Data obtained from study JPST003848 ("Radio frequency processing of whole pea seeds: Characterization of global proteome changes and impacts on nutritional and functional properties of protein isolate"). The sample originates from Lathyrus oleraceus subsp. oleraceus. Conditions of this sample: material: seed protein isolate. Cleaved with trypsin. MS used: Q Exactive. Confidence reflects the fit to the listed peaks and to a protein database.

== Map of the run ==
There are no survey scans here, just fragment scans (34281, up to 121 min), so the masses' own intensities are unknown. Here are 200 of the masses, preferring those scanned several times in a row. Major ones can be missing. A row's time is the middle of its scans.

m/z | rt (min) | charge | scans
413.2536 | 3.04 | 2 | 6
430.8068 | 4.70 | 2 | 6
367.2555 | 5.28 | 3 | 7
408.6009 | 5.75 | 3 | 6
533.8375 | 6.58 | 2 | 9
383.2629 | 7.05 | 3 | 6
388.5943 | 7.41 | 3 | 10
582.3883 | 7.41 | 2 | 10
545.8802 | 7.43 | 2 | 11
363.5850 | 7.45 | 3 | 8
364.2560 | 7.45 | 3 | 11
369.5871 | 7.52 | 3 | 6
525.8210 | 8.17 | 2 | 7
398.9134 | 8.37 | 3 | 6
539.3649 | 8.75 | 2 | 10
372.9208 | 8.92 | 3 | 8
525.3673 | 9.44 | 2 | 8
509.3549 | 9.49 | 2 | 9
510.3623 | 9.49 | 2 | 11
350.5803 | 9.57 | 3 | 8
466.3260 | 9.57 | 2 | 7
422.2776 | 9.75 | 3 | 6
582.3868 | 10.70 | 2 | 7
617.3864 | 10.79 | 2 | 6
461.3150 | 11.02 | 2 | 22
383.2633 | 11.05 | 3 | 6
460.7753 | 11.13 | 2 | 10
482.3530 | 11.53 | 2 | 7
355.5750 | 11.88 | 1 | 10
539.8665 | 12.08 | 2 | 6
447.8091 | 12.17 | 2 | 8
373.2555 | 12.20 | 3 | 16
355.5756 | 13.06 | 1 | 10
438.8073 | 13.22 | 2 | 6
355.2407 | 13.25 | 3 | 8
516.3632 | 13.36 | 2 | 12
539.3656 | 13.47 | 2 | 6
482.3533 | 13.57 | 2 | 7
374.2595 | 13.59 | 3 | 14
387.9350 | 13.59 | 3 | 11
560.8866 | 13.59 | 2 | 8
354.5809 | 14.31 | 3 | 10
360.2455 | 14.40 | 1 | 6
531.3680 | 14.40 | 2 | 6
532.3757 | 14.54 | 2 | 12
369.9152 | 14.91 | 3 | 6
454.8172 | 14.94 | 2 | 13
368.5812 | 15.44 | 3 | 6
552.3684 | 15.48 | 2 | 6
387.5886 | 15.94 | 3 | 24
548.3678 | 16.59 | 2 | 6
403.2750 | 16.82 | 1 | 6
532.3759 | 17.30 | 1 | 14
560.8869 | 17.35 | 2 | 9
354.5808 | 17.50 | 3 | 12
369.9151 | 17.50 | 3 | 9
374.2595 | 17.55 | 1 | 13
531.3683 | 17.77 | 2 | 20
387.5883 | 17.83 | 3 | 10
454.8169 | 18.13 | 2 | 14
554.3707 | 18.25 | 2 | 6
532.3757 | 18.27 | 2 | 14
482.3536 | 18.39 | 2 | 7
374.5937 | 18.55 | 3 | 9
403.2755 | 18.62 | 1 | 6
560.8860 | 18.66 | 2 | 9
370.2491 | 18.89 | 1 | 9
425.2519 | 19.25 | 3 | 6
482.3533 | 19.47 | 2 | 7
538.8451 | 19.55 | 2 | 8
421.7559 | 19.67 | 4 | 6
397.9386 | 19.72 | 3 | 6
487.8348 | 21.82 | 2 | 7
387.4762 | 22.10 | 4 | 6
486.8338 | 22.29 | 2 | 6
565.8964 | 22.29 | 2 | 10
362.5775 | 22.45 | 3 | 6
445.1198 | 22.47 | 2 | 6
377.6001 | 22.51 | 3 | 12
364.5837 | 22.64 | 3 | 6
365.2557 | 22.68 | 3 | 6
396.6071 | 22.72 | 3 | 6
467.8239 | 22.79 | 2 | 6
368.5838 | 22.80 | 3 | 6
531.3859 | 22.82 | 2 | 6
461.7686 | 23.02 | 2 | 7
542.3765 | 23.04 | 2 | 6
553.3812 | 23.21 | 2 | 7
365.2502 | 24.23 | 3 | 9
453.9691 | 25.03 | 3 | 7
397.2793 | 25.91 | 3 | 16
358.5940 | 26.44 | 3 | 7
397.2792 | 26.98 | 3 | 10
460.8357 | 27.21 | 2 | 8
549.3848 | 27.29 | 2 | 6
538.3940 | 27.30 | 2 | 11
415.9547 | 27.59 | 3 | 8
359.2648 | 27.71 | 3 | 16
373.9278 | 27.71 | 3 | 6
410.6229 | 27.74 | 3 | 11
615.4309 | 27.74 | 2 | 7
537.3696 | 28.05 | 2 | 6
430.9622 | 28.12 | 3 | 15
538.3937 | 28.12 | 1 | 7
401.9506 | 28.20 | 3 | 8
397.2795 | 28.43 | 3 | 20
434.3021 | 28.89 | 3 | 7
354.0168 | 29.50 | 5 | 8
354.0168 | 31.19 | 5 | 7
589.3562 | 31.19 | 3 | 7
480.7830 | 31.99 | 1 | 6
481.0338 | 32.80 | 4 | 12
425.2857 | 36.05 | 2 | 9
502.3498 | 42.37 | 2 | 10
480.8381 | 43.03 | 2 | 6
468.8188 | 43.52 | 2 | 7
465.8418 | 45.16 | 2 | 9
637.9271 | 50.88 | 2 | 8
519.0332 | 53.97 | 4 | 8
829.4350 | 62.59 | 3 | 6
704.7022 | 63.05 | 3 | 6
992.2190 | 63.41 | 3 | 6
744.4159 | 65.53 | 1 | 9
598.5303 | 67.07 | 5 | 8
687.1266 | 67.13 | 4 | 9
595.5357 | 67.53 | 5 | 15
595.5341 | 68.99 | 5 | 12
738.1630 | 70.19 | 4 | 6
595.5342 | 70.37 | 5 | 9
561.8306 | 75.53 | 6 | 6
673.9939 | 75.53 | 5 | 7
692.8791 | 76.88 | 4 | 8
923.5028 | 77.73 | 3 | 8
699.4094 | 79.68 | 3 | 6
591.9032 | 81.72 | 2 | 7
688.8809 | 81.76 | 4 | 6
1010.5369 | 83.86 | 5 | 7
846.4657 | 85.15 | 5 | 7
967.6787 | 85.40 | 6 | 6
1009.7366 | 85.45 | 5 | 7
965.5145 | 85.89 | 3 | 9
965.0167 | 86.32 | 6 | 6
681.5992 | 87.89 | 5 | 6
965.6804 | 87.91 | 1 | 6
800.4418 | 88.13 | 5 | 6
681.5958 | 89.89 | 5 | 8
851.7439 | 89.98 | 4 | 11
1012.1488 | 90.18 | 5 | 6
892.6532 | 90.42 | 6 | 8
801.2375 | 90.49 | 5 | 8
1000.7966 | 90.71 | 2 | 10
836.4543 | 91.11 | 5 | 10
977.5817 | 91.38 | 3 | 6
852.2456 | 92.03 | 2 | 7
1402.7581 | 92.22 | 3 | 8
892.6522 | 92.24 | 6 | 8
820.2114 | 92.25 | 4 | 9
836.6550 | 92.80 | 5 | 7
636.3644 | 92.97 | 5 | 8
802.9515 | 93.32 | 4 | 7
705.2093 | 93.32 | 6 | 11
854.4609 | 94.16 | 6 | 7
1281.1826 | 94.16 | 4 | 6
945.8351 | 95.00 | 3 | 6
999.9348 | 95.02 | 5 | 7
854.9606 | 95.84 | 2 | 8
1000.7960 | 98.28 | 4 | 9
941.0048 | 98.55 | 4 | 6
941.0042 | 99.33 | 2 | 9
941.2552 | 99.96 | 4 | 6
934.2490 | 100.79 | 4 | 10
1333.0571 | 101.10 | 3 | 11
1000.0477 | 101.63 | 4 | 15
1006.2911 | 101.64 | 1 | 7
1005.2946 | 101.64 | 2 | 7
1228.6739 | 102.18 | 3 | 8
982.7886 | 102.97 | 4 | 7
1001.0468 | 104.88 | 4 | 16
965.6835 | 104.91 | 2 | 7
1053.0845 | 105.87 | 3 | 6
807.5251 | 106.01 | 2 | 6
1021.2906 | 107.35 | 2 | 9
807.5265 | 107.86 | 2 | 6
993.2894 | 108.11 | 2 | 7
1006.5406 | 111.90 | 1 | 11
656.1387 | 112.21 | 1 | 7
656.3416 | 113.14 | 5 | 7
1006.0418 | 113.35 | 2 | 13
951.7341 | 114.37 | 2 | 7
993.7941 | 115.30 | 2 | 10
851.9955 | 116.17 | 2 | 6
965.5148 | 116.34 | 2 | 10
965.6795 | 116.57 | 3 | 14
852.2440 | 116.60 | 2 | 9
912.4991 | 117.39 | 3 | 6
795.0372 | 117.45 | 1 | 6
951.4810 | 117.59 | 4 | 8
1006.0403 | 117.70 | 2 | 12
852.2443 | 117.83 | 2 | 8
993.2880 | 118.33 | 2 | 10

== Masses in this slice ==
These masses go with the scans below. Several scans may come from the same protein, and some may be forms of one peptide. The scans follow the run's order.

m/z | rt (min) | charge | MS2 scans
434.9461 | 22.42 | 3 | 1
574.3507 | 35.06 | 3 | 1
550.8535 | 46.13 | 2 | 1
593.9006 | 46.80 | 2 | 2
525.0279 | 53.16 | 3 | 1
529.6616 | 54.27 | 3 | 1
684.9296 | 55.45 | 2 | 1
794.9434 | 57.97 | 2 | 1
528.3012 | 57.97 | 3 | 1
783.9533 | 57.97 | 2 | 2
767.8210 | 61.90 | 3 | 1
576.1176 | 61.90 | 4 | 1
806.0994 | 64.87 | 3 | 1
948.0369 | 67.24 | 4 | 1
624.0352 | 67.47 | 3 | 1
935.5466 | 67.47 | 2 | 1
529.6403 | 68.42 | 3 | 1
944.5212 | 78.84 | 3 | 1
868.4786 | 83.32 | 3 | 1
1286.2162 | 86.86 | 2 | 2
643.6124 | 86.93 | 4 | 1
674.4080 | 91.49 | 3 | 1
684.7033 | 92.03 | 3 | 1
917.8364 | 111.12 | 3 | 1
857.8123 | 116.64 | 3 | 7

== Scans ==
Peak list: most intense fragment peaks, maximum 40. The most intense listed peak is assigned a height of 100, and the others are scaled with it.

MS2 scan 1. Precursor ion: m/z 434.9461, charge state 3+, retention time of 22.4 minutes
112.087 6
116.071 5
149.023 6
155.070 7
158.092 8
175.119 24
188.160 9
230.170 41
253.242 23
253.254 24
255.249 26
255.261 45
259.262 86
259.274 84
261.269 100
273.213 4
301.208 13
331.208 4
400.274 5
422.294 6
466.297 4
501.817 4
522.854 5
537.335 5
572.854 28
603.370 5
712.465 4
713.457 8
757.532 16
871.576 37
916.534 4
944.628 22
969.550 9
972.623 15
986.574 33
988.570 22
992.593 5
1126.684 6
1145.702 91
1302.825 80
Shortlist:
1) [+229.1629]-AVK[+229.1629]NTVGR: 0.90
Assignments: {"immonium R-NH3": 112.087, "y1-NH3+": 158.092, "y1+": 175.119, "tag ion": 230.170, "a1+": 273.213, "b1+": 301.208, "y3+": 331.208, "b2+": 400.274, "y7++": 501.817, "b3+": 757.532, "b4+": 871.576, "a5+": 944.628, "b5+": 972.623, "prec+": 1302.825}

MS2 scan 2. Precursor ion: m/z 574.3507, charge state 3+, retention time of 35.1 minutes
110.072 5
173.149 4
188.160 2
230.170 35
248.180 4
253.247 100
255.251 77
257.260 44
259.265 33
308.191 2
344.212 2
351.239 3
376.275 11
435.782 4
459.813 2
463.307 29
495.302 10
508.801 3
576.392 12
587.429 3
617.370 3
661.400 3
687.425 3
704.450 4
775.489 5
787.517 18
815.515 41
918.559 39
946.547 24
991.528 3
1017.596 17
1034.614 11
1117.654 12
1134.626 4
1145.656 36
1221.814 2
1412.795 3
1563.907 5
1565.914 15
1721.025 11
Shortlist:
1) [+229.1629]-K[+229.1629]GGNMAQISK[+229.1629]: 0.99
Assignments: {"tag ion": 230.170, "y4-NH3++": 344.212, "b3++": 351.239, "y1+": 376.275, "y2+": 463.307, "y3+": 576.392, "b1+": 587.429, "y4-NH3+": 687.425, "y4+": 704.450, "y5+": 775.489, "a4+": 787.517, "b4+": 815.515, "a5+": 918.559, "b5+": 946.547, "b6+": 1017.596, "a7+": 1117.654, "y9+": 1134.626, "b7+": 1145.656}

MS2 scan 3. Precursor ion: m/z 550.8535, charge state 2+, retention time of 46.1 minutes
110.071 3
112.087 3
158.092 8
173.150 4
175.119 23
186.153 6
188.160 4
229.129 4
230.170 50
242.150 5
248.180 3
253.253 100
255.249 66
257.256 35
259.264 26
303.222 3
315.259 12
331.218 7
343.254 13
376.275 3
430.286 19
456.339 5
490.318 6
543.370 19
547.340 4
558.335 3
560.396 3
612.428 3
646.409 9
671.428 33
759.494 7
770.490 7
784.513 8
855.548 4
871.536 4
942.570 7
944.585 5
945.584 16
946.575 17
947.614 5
Shortlist:
1) [+229.1629]-TVLQLAAR: 0.99
Assignments: {"immonium R-NH3": 112.087, "y1-NH3+": 158.092, "y1+": 175.119, "y2-NH3+": 229.129, "tag ion": 230.170, "a1+": 303.222, "b1+": 331.218, "b2+": 430.286, "b3+": 543.370, "y5+": 558.335, "b4+": 671.428, "y7+": 770.490, "b5+": 784.513, "b6+": 855.548}

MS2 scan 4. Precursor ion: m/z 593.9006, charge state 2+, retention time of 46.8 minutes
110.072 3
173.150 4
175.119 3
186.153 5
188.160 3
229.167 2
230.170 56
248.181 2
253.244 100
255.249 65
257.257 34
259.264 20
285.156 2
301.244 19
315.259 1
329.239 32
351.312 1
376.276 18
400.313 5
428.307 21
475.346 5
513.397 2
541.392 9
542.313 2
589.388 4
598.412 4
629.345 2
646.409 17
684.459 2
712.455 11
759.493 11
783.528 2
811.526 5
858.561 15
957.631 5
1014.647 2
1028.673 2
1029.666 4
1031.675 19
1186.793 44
Shortlist:
1) [+229.1629]-VVLGNVK[+229.1629]: 0.99
Assignments: {"tag ion": 230.170, "internal LGN": 285.156, "a1+": 301.244, "b1+": 329.239, "y1+": 376.276, "a2+": 400.313, "b2+": 428.307, "y2+": 475.346, "a3+": 513.397, "b3+": 541.392, "y3+": 589.388, "b4+": 598.412, "y4+": 646.409, "a5+": 684.459, "b5+": 712.455, "y5+": 759.493, "a6+": 783.528, "b6+": 811.526, "y6+": 858.561, "prec+": 1186.793}

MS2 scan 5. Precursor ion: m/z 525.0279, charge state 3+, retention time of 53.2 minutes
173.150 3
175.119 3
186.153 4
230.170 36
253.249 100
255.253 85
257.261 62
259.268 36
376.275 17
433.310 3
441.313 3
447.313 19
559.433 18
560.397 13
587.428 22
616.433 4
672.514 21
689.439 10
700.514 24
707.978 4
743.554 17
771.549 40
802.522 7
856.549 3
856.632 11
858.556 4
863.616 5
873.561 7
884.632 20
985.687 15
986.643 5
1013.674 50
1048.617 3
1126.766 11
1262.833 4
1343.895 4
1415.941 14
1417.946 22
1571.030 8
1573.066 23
Shortlist:
1) [+229.1629]-K[+229.1629]LALELAK[+229.1629]: 0.99
Assignments: {"tag ion": 230.170, "y1+": 376.275, "y2+": 447.313, "a1+": 559.433, "y3+": 560.397, "b1+": 587.428, "a2+": 672.514, "y4+": 689.439, "b2+": 700.514, "a3+": 743.554, "b3+": 771.549, "y5+": 802.522, "y6+": 873.561, "b4+": 884.632, "a5+": 985.687, "y7+": 986.643, "b5+": 1013.674, "b6+": 1126.766, "prec+": 1573.066}

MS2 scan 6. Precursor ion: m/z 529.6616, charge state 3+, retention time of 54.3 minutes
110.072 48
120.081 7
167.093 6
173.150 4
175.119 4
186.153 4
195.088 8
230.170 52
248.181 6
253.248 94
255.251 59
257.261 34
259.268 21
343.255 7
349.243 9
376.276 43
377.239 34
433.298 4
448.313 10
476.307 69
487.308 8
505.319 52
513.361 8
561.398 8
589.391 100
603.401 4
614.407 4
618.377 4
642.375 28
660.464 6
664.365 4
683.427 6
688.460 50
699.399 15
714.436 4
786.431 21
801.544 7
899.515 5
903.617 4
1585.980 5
Shortlist:
1) [+229.1629]-FVLVISGHEK[+229.1629]: 0.99
Assignments: {"immonium H": 110.072, "immonium F": 120.081, "internal GH-CO": 167.093, "internal GH": 195.088, "tag ion": 230.170, "a1+": 349.243, "y1+": 376.276, "b1+": 377.239, "a2+": 448.313, "b2+": 476.307, "y2-H2O+": 487.308, "y2+": 505.319, "a3+": 561.398, "b3+": 589.391, "y3+": 642.375, "a4+": 660.464, "b4+": 688.460, "y4+": 699.399, "y5+": 786.431, "b5+": 801.544, "y6+": 899.515}

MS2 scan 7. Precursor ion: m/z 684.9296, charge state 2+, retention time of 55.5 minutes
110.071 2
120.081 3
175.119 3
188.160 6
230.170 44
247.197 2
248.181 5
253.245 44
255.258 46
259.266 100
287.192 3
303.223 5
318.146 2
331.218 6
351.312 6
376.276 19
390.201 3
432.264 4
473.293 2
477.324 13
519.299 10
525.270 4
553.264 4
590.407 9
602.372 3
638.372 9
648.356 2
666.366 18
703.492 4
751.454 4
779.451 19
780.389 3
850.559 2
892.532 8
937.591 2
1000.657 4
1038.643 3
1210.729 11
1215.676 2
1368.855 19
Shortlist:
1) [+229.1629]-TTSFLITK[+229.1629]: 0.99
Assignments: {"immonium F": 120.081, "tag ion": 230.170, "a1+": 303.223, "b1+": 331.218, "y1+": 376.276, "b2+": 432.264, "y2+": 477.324, "b3+": 519.299, "y3+": 590.407, "a4+": 638.372, "b4-H2O+": 648.356, "b4+": 666.366, "y4+": 703.492, "a5+": 751.454, "b5+": 779.451, "y5+": 850.559, "b6+": 892.532, "y6+": 937.591, "y7+": 1038.643, "prec+": 1368.855}

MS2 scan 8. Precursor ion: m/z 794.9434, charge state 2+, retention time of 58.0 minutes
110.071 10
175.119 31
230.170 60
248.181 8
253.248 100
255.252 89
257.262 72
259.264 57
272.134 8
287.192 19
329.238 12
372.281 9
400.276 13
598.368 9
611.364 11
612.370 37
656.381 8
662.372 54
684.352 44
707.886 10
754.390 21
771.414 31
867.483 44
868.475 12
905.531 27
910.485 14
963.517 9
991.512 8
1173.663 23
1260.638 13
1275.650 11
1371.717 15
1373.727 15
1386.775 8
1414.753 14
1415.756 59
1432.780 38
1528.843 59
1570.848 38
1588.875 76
Shortlist:
1) [+229.1629]-GLFDLGHPLVNR + a sodium ion in place of a proton (+21.982 Da) (site open): 0.40
2) another sequence or form: 0.60
Assignments: {"immonium H": 110.071, "y1+": 175.119, "tag ion": 230.170, "y2-NH3+": 272.134, "b1+": 287.192, "a2+": 372.281, "b2+": 400.276, "y5+": 598.368, "b4+": 684.352, "b11++": 707.886, "y8+": 905.531, "a7+": 963.517, "b7+": 991.512, "a11+": 1386.775, "b11+": 1414.753, "prec+": 1588.875}

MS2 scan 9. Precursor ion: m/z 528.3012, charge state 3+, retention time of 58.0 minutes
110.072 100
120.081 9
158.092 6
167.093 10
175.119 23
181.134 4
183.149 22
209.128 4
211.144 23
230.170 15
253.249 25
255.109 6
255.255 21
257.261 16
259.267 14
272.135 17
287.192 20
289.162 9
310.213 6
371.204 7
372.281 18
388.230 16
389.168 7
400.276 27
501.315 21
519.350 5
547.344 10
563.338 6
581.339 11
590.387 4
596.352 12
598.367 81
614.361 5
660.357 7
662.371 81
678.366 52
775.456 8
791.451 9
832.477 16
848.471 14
Shortlist:
1) [+229.1629]-GLFDLGH[+15.9949]PLVNR: 0.65
2) another sequence or form: 0.35
Assignments: {"immonium H": 110.072, "immonium F": 120.081, "y1-NH3+": 158.092, "y1+": 175.119, "internal PL-CO": 183.149, "internal PL": 211.144, "tag ion": 230.170, "y2-NH3+": 272.135, "b1+": 287.192, "y2+": 289.162, "internal PLV": 310.213, "y3-NH3+": 371.204, "a2+": 372.281, "y3+": 388.230, "b2+": 400.276, "y4+": 501.315, "a3+": 519.350, "b3+": 547.344, "y5-NH3+": 581.339, "y5+": 598.367, "b4+": 662.371, "b5+": 775.456, "b6+": 832.477}

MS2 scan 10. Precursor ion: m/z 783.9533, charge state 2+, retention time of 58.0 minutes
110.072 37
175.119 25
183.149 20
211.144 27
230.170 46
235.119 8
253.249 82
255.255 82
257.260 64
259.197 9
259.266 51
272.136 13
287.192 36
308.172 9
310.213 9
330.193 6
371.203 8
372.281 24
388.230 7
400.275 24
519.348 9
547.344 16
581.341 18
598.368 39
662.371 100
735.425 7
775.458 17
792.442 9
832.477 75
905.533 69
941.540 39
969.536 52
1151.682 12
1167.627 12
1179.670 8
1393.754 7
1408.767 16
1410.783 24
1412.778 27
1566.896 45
Shortlist:
1) [+229.1629]-GLFDLGHPLVNR: 0.99
Assignments: {"immonium H": 110.072, "y1+": 175.119, "internal PL-CO": 183.149, "internal PL": 211.144, "tag ion": 230.170, "internal HP": 235.119, "a1+": 259.197, "y2-NH3+": 272.136, "b1+": 287.192, "internal LGH": 308.172, "internal PLV": 310.213, "y3-NH3+": 371.203, "a2+": 372.281, "y3+": 388.230, "b2+": 400.275, "a3+": 519.348, "b3+": 547.344, "y5-NH3+": 581.341, "y5+": 598.368, "b4+": 662.371, "y6+": 735.425, "b5+": 775.458, "y7+": 792.442, "b6+": 832.477, "y8+": 905.533, "a7+": 941.540, "b7+": 969.536, "a9+": 1151.682, "y10+": 1167.627, "b9+": 1179.670, "prec+": 1566.896}

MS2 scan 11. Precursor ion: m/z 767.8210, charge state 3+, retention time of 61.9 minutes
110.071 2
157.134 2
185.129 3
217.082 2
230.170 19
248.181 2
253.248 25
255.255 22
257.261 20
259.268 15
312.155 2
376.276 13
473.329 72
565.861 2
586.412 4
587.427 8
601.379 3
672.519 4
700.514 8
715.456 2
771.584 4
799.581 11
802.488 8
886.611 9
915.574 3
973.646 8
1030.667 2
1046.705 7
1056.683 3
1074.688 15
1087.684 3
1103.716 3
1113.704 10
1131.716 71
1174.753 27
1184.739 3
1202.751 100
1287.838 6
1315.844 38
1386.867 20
Shortlist:
1) [+229.1629]-K[+229.1629]IVSSTGALALSEIPK[+229.1629]: 0.99
Assignments: {"internal AL-CO": 157.134, "internal AL": 185.129, "internal SE": 217.082, "tag ion": 230.170, "y1+": 376.276, "y2+": 473.329, "y3+": 586.412, "b1+": 587.427, "a2+": 672.519, "b2+": 700.514, "y4+": 715.456, "a3+": 771.584, "b3+": 799.581, "y5+": 802.488, "b4+": 886.611, "y6+": 915.574, "b5+": 973.646, "a6+": 1046.705, "b6-H2O+": 1056.683, "b6+": 1074.688, "a7+": 1103.716, "b7-H2O+": 1113.704, "b7+": 1131.716, "a8+": 1174.753, "b8-H2O+": 1184.739, "b8+": 1202.751, "a9+": 1287.838, "b9+": 1315.844, "b10+": 1386.867}

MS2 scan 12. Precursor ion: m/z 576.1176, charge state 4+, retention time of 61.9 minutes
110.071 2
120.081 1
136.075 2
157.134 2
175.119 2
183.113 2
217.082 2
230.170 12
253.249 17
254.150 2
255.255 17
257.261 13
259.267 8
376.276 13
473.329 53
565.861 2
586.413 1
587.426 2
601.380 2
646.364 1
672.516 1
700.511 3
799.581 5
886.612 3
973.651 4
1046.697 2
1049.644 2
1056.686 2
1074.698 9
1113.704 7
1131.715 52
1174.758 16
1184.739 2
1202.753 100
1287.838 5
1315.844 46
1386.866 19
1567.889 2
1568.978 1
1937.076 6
The same neutral mass as scan 11, in a different charge state and at about the same time. Recurring here: scan 11's b6+, b7+, b8+, b9+, b10+, y1+, y2+ and y3+.
Shortlist:
1) [+229.1629]-K[+229.1629]IVSSTGALALSEIPK[+229.1629]: 0.99
Assignments: {"internal SE": 217.082, "tag ion": 230.170, "y1+": 376.276, "y2+": 473.329, "y3+": 586.413, "b1+": 587.426, "a2+": 672.516, "b2+": 700.511, "b3+": 799.581, "b4+": 886.612, "b5+": 973.651, "a6+": 1046.697, "b6-H2O+": 1056.686, "b6+": 1074.698, "b7-H2O+": 1113.704, "b7+": 1131.715, "a8+": 1174.758, "b8-H2O+": 1184.739, "b8+": 1202.753, "a9+": 1287.838, "b9+": 1315.844, "b10+": 1386.866, "b12-H2O+": 1568.978}

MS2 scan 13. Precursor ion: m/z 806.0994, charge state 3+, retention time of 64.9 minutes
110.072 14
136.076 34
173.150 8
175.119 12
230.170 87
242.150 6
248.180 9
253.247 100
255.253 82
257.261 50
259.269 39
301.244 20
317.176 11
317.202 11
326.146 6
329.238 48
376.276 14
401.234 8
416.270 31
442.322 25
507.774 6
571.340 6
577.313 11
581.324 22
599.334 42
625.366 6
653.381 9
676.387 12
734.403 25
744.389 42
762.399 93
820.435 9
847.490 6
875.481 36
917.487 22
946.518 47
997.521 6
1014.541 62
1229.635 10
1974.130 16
Shortlist:
1) [+229.1629]-GGGPTYLAIQSQPPGSVMGTLR: 0.99
Assignments: {"immonium Y": 136.076, "y1+": 175.119, "tag ion": 230.170, "internal IQ": 242.150, "b3+": 401.234, "y10++": 507.774, "a5+": 571.340, "y5+": 577.313, "b5-H2O+": 581.324, "b5+": 599.334, "y6+": 676.387, "a6+": 734.403, "b6-H2O+": 744.389, "b6+": 762.399, "y8+": 820.435, "a7+": 847.490, "b7+": 875.481, "y9+": 917.487, "b8+": 946.518, "y10-NH3+": 997.521, "y10+": 1014.541, "y12+": 1229.635}

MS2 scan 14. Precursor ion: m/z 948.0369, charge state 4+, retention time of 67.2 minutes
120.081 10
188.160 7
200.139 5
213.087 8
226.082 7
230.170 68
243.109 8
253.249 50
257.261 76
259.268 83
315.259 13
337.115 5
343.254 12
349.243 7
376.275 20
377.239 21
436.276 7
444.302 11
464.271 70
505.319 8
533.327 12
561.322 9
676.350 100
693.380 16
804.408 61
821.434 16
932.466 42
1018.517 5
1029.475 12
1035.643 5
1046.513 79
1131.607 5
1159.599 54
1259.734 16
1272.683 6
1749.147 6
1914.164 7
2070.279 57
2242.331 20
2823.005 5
Shortlist:
1) [+229.1629]-FSPDQQNLIFQGDGYTTK[+229.1629]EK[+229.1629]LTLTK[+229.1629]: 0.99
Assignments: {"immonium F": 120.081, "internal PD": 213.087, "tag ion": 230.170, "internal QN": 243.109, "a1+": 349.243, "y1+": 376.275, "b1+": 377.239, "a2+": 436.276, "b2+": 464.271, "a3+": 533.327, "b3+": 561.322, "b4+": 676.350, "b5+": 804.408, "b6+": 932.466, "a7+": 1018.517, "b7-NH3+": 1029.475, "y12++": 1035.643, "b7+": 1046.513, "a8+": 1131.607, "b8+": 1159.599, "b9+": 1272.683, "y9+": 1749.147, "y12+": 2070.279, "y14+": 2242.331}

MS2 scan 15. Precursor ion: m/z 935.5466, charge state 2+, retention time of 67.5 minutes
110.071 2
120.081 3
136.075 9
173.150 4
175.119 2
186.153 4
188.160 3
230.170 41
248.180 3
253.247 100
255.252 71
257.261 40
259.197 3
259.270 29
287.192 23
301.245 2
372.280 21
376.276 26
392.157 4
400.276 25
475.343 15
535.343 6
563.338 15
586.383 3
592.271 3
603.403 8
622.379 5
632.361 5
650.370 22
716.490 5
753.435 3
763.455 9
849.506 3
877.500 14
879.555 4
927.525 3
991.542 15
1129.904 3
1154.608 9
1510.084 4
Shortlist:
1) [+229.1629]-GIYSLNNYLQVK[+229.1629]: 0.99
Assignments: {"immonium Y": 136.075, "tag ion": 230.170, "a1+": 259.197, "b1+": 287.192, "a2+": 372.280, "y1+": 376.276, "internal NNY": 392.157, "b2+": 400.276, "y2+": 475.343, "a3+": 535.343, "b3+": 563.338, "y3-NH3+": 586.383, "y3+": 603.403, "a4+": 622.379, "b4-H2O+": 632.361, "b4+": 650.370, "y4+": 716.490, "b5+": 763.455, "a6+": 849.506, "b6+": 877.500, "y5+": 879.555, "b7+": 991.542, "b8+": 1154.608}

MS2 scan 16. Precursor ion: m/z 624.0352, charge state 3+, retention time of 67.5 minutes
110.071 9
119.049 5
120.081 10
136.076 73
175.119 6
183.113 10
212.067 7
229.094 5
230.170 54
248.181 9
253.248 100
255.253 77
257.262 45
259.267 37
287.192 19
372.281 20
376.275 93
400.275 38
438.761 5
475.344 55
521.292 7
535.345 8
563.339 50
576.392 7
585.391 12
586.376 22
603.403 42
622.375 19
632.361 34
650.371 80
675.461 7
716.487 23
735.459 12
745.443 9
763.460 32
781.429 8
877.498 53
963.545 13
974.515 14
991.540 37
The same neutral mass as scan 15, at another charge and at about the same time. Recurring here: scan 15's b4+, b5+, b6+, b7+, y1+, y2+, y3+ and y4+.
Shortlist:
1) [+229.1629]-GIYSLNNYLQVK[+229.1629]: 0.99
Assignments: {"immonium Y": 136.076, "internal NN": 229.094, "tag ion": 230.170, "b1+": 287.192, "a2+": 372.281, "y1+": 376.275, "b2+": 400.275, "y2+": 475.344, "a3+": 535.345, "b3+": 563.339, "y3-H2O+": 585.391, "y3-NH3+": 586.376, "y3+": 603.403, "a4+": 622.375, "b4-H2O+": 632.361, "b4+": 650.371, "y4+": 716.487, "a5+": 735.459, "b5-H2O+": 745.443, "b5+": 763.460, "b6+": 877.498, "a7+": 963.545, "b7-NH3+": 974.515, "b7+": 991.540}

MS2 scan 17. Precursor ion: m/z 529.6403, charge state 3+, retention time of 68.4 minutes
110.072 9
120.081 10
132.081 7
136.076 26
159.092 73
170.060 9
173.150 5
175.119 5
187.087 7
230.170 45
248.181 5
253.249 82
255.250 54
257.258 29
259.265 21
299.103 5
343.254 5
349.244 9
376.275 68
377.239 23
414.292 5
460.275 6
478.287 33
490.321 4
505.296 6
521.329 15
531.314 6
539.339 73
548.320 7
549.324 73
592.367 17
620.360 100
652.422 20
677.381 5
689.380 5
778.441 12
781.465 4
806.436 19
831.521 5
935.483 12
Shortlist:
1) [+229.1629]-FTAAWELYK[+229.1629]: 0.99
Assignments: {"immonium F": 120.081, "immonium Y": 136.076, "immonium W": 159.092, "tag ion": 230.170, "a1+": 349.244, "y1+": 376.275, "b1+": 377.239, "b2-H2O+": 460.275, "b2+": 478.287, "a3+": 521.329, "b3-H2O+": 531.314, "y2+": 539.339, "b3+": 549.324, "a4+": 592.367, "b4+": 620.360, "y3+": 652.422, "a5+": 778.441, "y4+": 781.465, "b5+": 806.436, "b6+": 935.483}

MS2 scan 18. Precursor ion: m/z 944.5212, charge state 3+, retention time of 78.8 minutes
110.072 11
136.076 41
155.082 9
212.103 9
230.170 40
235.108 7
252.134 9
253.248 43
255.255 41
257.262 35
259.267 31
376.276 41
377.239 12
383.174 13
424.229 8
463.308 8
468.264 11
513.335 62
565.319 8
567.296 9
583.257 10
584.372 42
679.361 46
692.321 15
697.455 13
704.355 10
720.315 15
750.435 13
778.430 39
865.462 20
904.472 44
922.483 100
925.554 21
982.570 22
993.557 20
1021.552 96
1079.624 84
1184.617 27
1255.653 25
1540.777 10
Shortlist:
1) [+229.1629]-FSTNVSGVYAIGDVIPGPMLAHK[+229.1629]: 0.99
Assignments: {"immonium H": 110.072, "immonium Y": 136.076, "internal PG": 155.082, "tag ion": 230.170, "internal YA": 235.108, "internal PGP": 252.134, "y1+": 376.276, "b1+": 377.239, "internal PGPM": 383.174, "y2+": 513.335, "b3+": 565.319, "internal PGPMLA": 567.296, "y3+": 584.372, "b4+": 679.361, "y4+": 697.455, "a5+": 750.435, "b5+": 778.430, "b6+": 865.462, "b7-H2O+": 904.472, "b7+": 922.483, "y6+": 925.554, "y7+": 982.570, "a8+": 993.557, "b8+": 1021.552, "y8+": 1079.624, "b9+": 1184.617, "b10+": 1255.653, "b13+": 1540.777}

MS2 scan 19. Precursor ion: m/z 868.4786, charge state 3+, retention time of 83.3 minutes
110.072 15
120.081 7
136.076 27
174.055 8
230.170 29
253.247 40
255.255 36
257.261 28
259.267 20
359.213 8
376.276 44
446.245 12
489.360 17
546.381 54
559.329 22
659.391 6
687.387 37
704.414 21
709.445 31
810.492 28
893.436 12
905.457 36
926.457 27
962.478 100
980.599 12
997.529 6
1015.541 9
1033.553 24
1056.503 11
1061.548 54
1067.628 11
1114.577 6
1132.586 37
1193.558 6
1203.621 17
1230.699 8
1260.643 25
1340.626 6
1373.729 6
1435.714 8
Shortlist:
1) [+229.1629]-ESLQW[+31.9898]GVAAGLYSGLTYGLK[+229.1629]: 0.90
Assignments: {"immonium Y": 136.076, "tag ion": 230.170, "b1+": 359.213, "y1+": 376.276, "b2+": 446.245, "y2+": 489.360, "y3+": 546.381, "b3+": 559.329, "a4+": 659.391, "b4+": 687.387, "y4+": 709.445, "y5+": 810.492, "b5+": 905.457, "b6+": 962.478, "y7+": 980.599, "a7+": 1033.553, "b7+": 1061.548, "y8+": 1067.628, "b8-H2O+": 1114.577, "b8+": 1132.586, "b9+": 1203.621, "y9+": 1230.699, "b10+": 1260.643, "b11+": 1373.729}

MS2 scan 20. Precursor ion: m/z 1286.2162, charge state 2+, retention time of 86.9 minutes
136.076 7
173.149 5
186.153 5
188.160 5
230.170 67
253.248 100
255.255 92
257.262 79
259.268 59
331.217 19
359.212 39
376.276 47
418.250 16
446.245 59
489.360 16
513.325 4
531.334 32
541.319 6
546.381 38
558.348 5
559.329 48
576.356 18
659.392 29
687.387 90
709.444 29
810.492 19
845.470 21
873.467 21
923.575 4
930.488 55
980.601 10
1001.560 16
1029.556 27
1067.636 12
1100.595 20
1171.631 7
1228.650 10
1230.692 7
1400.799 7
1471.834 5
Compared with scan 19, the neutral mass is about 32.00 Da lighter. Shared peaks include scan 19's y1+, y2+, y3+, y4+, y5+, y7+, y8+ and y9+. Shifted by that mass: scan 19's b5+ to 873.467, b6+ to 930.488, b7+ to 1029.556, b8+ to 1100.595, b9+ to 1171.631.
Shortlist:
1) [+229.1629]-ESLQWGVAAGLYSGLTYGLK[+229.1629]: 0.99
Assignments: {"immonium Y": 136.076, "tag ion": 230.170, "a1+": 331.217, "b1+": 359.212, "y1+": 376.276, "a2+": 418.250, "b2+": 446.245, "y2+": 489.360, "a3+": 531.334, "b3-H2O+": 541.319, "y3+": 546.381, "b3+": 559.329, "a4+": 659.392, "b4+": 687.387, "y4+": 709.444, "y5+": 810.492, "a5+": 845.470, "b5+": 873.467, "y6+": 923.575, "b6+": 930.488, "y7+": 980.601, "a7+": 1001.560, "b7+": 1029.556, "y8+": 1067.636, "b8+": 1100.595, "b9+": 1171.631, "b10+": 1228.650, "y9+": 1230.692, "y11+": 1400.799, "y12+": 1471.834}

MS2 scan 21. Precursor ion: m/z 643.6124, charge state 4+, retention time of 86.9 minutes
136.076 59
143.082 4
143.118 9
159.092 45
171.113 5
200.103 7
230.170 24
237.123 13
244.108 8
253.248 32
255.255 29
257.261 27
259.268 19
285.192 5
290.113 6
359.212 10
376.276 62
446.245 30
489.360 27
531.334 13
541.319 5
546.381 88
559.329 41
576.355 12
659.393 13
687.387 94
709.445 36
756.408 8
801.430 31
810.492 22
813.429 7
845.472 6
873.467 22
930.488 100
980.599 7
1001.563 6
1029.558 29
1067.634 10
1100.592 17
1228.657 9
Same neutral mass as scan 20, in a different charge state and at about the same time. Shared peaks include scan 20's b10+, y1+, y2+, y3+, y4+, y5+, y7+ and y8+.
Shortlist:
1) [+229.1629]-ESLQWGVAAGLYSGLTYGLK[+229.1629]: 0.99
Assignments: {"immonium Y": 136.076, "internal AA": 143.082, "internal VA-CO": 143.118, "immonium W": 159.092, "internal VA": 171.113, "internal AAG": 200.103, "tag ion": 230.170, "internal WG": 244.108, "b1+": 359.212, "y1+": 376.276, "b2+": 446.245, "y2+": 489.360, "a3+": 531.334, "b3-H2O+": 541.319, "y3+": 546.381, "b3+": 559.329, "a4+": 659.393, "b4+": 687.387, "y4+": 709.445, "y5+": 810.492, "a5+": 845.472, "b5+": 873.467, "b6+": 930.488, "y7+": 980.599, "a7+": 1001.563, "b7+": 1029.558, "y8+": 1067.634, "b8+": 1100.592, "b10+": 1228.657}

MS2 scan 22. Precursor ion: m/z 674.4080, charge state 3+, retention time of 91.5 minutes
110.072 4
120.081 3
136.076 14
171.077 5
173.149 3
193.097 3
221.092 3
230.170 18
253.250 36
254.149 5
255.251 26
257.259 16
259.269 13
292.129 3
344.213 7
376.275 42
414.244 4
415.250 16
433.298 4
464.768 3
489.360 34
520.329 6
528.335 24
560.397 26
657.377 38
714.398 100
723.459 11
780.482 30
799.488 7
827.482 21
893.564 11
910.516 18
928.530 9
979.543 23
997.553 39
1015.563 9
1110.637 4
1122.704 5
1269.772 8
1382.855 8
Shortlist:
1) [+229.1629]-NALEGLTSIIGYAIK[+229.1629]: 0.99
Assignments: {"immonium Y": 136.076, "internal GY-CO": 193.097, "internal GY": 221.092, "tag ion": 230.170, "internal GYA": 292.129, "b1+": 344.213, "y1+": 376.275, "b2+": 415.250, "y2+": 489.360, "b3+": 528.335, "y3+": 560.397, "b4+": 657.377, "b5+": 714.398, "y4+": 723.459, "y5+": 780.482, "a6+": 799.488, "b6+": 827.482, "y6+": 893.564, "b7-H2O+": 910.516, "b7+": 928.530, "b8-H2O+": 997.553, "b8+": 1015.563, "b9-H2O+": 1110.637}

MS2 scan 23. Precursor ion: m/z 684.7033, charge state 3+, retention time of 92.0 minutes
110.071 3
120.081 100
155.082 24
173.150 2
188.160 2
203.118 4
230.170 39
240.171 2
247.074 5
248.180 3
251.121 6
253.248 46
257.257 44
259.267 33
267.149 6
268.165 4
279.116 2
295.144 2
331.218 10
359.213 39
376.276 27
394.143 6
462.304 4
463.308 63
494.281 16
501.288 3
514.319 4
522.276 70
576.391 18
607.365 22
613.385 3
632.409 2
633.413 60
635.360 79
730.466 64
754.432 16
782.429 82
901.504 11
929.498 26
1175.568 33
Shortlist:
1) [+229.1629]-EYIFFMDFPGLSK[+229.1629]: 0.99
Assignments: {"immonium F": 120.081, "internal PG": 155.082, "tag ion": 230.170, "internal MD": 247.074, "internal FM-CO": 251.121, "internal FF-CO": 267.149, "internal PGL": 268.165, "internal FM": 279.116, "internal FF": 295.144, "a1+": 331.218, "b1+": 359.213, "y1+": 376.276, "internal FMD": 394.143, "y2+": 463.308, "a2+": 494.281, "b2+": 522.276, "y3+": 576.391, "a3+": 607.365, "y4+": 633.413, "b3+": 635.360, "y5+": 730.466, "a4+": 754.432, "b4+": 782.429, "a5+": 901.504, "b5+": 929.498, "b7+": 1175.568}

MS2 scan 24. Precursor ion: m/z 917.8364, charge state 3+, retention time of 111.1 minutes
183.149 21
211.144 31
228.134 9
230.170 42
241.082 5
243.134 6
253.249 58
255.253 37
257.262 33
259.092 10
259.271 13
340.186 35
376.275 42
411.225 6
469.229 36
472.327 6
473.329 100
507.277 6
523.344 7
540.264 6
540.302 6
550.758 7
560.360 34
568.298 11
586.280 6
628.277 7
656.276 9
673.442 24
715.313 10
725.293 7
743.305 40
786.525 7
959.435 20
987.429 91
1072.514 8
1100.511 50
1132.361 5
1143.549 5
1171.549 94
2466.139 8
Shortlist:
1) [+229.1629]-YNC[+45.9877]SPFIAPLEEVVQILSPK[+229.1629]: 0.90
Assignments: {"internal PL-CO": 183.149, "internal PL": 211.144, "internal VQ": 228.134, "tag ion": 230.170, "internal EE-H2O": 241.082, "internal LE": 243.134, "internal EE": 259.092, "internal PLE": 340.186, "y1+": 376.275, "internal APLE": 411.225, "internal PLEE": 469.229, "y2+": 473.329, "b2+": 507.277, "y3+": 560.360, "internal PLEEV": 568.298, "a3+": 628.277, "b3+": 656.276, "y4+": 673.442, "a4+": 715.313, "b4-H2O+": 725.293, "b4+": 743.305, "y5+": 786.525, "a6+": 959.435, "b6+": 987.429, "a7+": 1072.514, "b7+": 1100.511, "a8+": 1143.549, "b8+": 1171.549}

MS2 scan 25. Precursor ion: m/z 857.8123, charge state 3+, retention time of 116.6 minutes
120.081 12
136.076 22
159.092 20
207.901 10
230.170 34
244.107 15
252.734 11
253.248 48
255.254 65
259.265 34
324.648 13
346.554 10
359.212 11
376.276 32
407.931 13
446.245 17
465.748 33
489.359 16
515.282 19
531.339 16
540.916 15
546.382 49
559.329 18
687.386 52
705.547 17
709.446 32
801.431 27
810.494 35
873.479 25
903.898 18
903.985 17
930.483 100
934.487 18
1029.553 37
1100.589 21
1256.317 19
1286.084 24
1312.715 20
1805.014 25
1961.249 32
The same neutral mass as scan 20, in a different charge state, but 30 min later. Shared peaks include scan 20's b6+, b7+, b8+, y1+, y2+, y3+, y4+ and y5+.
Shortlist:
1) [+229.1629]-ESLQWGVAAGLYSGLTYGLK[+229.1629]: 0.99
Assignments: {"immonium Y": 136.076, "immonium W": 159.092, "tag ion": 230.170, "internal WG": 244.107, "b1+": 359.212, "y1+": 376.276, "b2+": 446.245, "y2+": 489.359, "a3+": 531.339, "y3+": 546.382, "b3+": 559.329, "b4+": 687.386, "y4+": 709.446, "y5+": 810.494, "b6+": 930.483, "b7+": 1029.553, "b8+": 1100.589}

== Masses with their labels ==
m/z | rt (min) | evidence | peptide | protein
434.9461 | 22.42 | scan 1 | [+229.1629]-AVK[+229.1629]NTVGR | LECA
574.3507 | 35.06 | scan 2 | [+229.1629]-K[+229.1629]GGNMAQISK[+229.1629] | phosphoenolpyruvate carboxylase (A0A9D4WDV9)
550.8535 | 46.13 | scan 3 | [+229.1629]-TVLQLAAR | aldehyde dehydrogenase (NAD(+)) (A0A9D4XAY2)
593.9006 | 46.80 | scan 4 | [+229.1629]-VVLGNVK[+229.1629] | phosphoenolpyruvate carboxylase (A0A9D4WDV9)
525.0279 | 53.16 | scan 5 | [+229.1629]-K[+229.1629]LALELAK[+229.1629] | Protein DJ-1 B (A0A9D4X3Y5)
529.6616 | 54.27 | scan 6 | [+229.1629]-FVLVISGHEK[+229.1629] | phosphoenolpyruvate carboxylase (A0A9D4WDV9)
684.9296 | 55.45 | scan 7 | [+229.1629]-TTSFLITK[+229.1629] | LECA
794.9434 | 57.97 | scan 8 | [+229.1629]-GLFDLGHPLVNR plus a sodium ion in place of a proton (+21.982 Da), site not determined (only a guess) | Outer envelope pore protein 16-2, chloroplastic (A0A9D5GZ63), if the peptide is right
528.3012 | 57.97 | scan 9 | [+229.1629]-GLFDLGH[+15.9949]PLVNR (uncertain) | Outer envelope pore protein 16-2, chloroplastic (A0A9D5GZ63), if the peptide is right
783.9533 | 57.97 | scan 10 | [+229.1629]-GLFDLGHPLVNR | Outer envelope pore protein 16-2, chloroplastic (A0A9D5GZ63)
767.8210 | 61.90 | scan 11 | [+229.1629]-K[+229.1629]IVSSTGALALSEIPK[+229.1629] | LPD
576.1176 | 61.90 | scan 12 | [+229.1629]-K[+229.1629]IVSSTGALALSEIPK[+229.1629] | LPD
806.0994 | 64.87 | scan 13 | [+229.1629]-GGGPTYLAIQSQPPGSVMGTLR | phosphoenolpyruvate carboxylase (A0A9D4WDV9)
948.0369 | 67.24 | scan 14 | [+229.1629]-FSPDQQNLIFQGDGYTTK[+229.1629]EK[+229.1629]LTLTK[+229.1629] | LECA
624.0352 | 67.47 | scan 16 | [+229.1629]-GIYSLNNYLQVK[+229.1629] | aldehyde dehydrogenase (NAD(+)) (A0A9D4XAY2)
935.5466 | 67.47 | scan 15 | [+229.1629]-GIYSLNNYLQVK[+229.1629] | aldehyde dehydrogenase (NAD(+)) (A0A9D4XAY2)
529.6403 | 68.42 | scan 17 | [+229.1629]-FTAAWELYK[+229.1629] | phosphoenolpyruvate carboxylase (A0A9D4WDV9)
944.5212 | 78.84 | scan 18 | [+229.1629]-FSTNVSGVYAIGDVIPGPMLAHK[+229.1629] | LPD
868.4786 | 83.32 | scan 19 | [+229.1629]-ESLQW[+31.9898]GVAAGLYSGLTYGLK[+229.1629] | Outer envelope pore protein 16-2, chloroplastic (A0A9D5GZ63)
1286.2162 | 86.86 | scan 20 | [+229.1629]-ESLQWGVAAGLYSGLTYGLK[+229.1629] | Outer envelope pore protein 16-2, chloroplastic (A0A9D5GZ63)
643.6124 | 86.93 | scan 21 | [+229.1629]-ESLQWGVAAGLYSGLTYGLK[+229.1629] | Outer envelope pore protein 16-2, chloroplastic (A0A9D5GZ63)
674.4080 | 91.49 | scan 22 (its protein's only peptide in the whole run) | [+229.1629]-NALEGLTSIIGYAIK[+229.1629] | diaminopimelate decarboxylase (A0A9D5BCC6) (rests on one peptide)
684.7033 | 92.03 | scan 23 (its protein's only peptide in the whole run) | [+229.1629]-EYIFFMDFPGLSK[+229.1629] | SHSP domain-containing protein (A0A9D4XL88) (rests on one peptide)
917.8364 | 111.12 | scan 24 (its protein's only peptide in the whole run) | [+229.1629]-YNC[+45.9877]SPFIAPLEEVVQILSPK[+229.1629] | NAD-dependent epimerase/dehydratase domain-containing protein (A0A9D4Y2E9) (rests on one peptide)
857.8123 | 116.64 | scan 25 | [+229.1629]-ESLQWGVAAGLYSGLTYGLK[+229.1629] | Outer envelope pore protein 16-2, chloroplastic (A0A9D5GZ63)

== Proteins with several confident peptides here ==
- Scans 1, 7 and 14: 3 peptides of Lectin (LECA, P02867). These scans cover residues 33-73 of its 275 residues.
- Scans 2, 4, 6, 13 and 17: 5 peptides of phosphoenolpyruvate carboxylase (KIW84_064879, A0A9D4WDV9). These scans cover residues 110-119, 459-465, 712-720, 749-770 and 970-979 of its 1040 residues.
- Scans 3, 15 and 16: 2 peptides of aldehyde dehydrogenase (NAD(+)) (KIW84_041810, A0A9D4XAY2). These scans cover residues 295-302 and 521-532 of its 544 residues.
- Scans 10, 19, 20, 21 and 25: 2 peptides of Outer envelope pore protein 16-2, chloroplastic (KIW84_014402, A0A9D5GZ63). These scans cover residues 48-59 and 131-150 of its 205 residues. Scans 8 and 9 may belong here too.
- Scans 11, 12 and 18: 2 peptides of Dihydrolipoyl dehydrogenase, mitochondrial (LPD, P31023). These scans cover residues 194-209 and 336-358 of its 501 residues.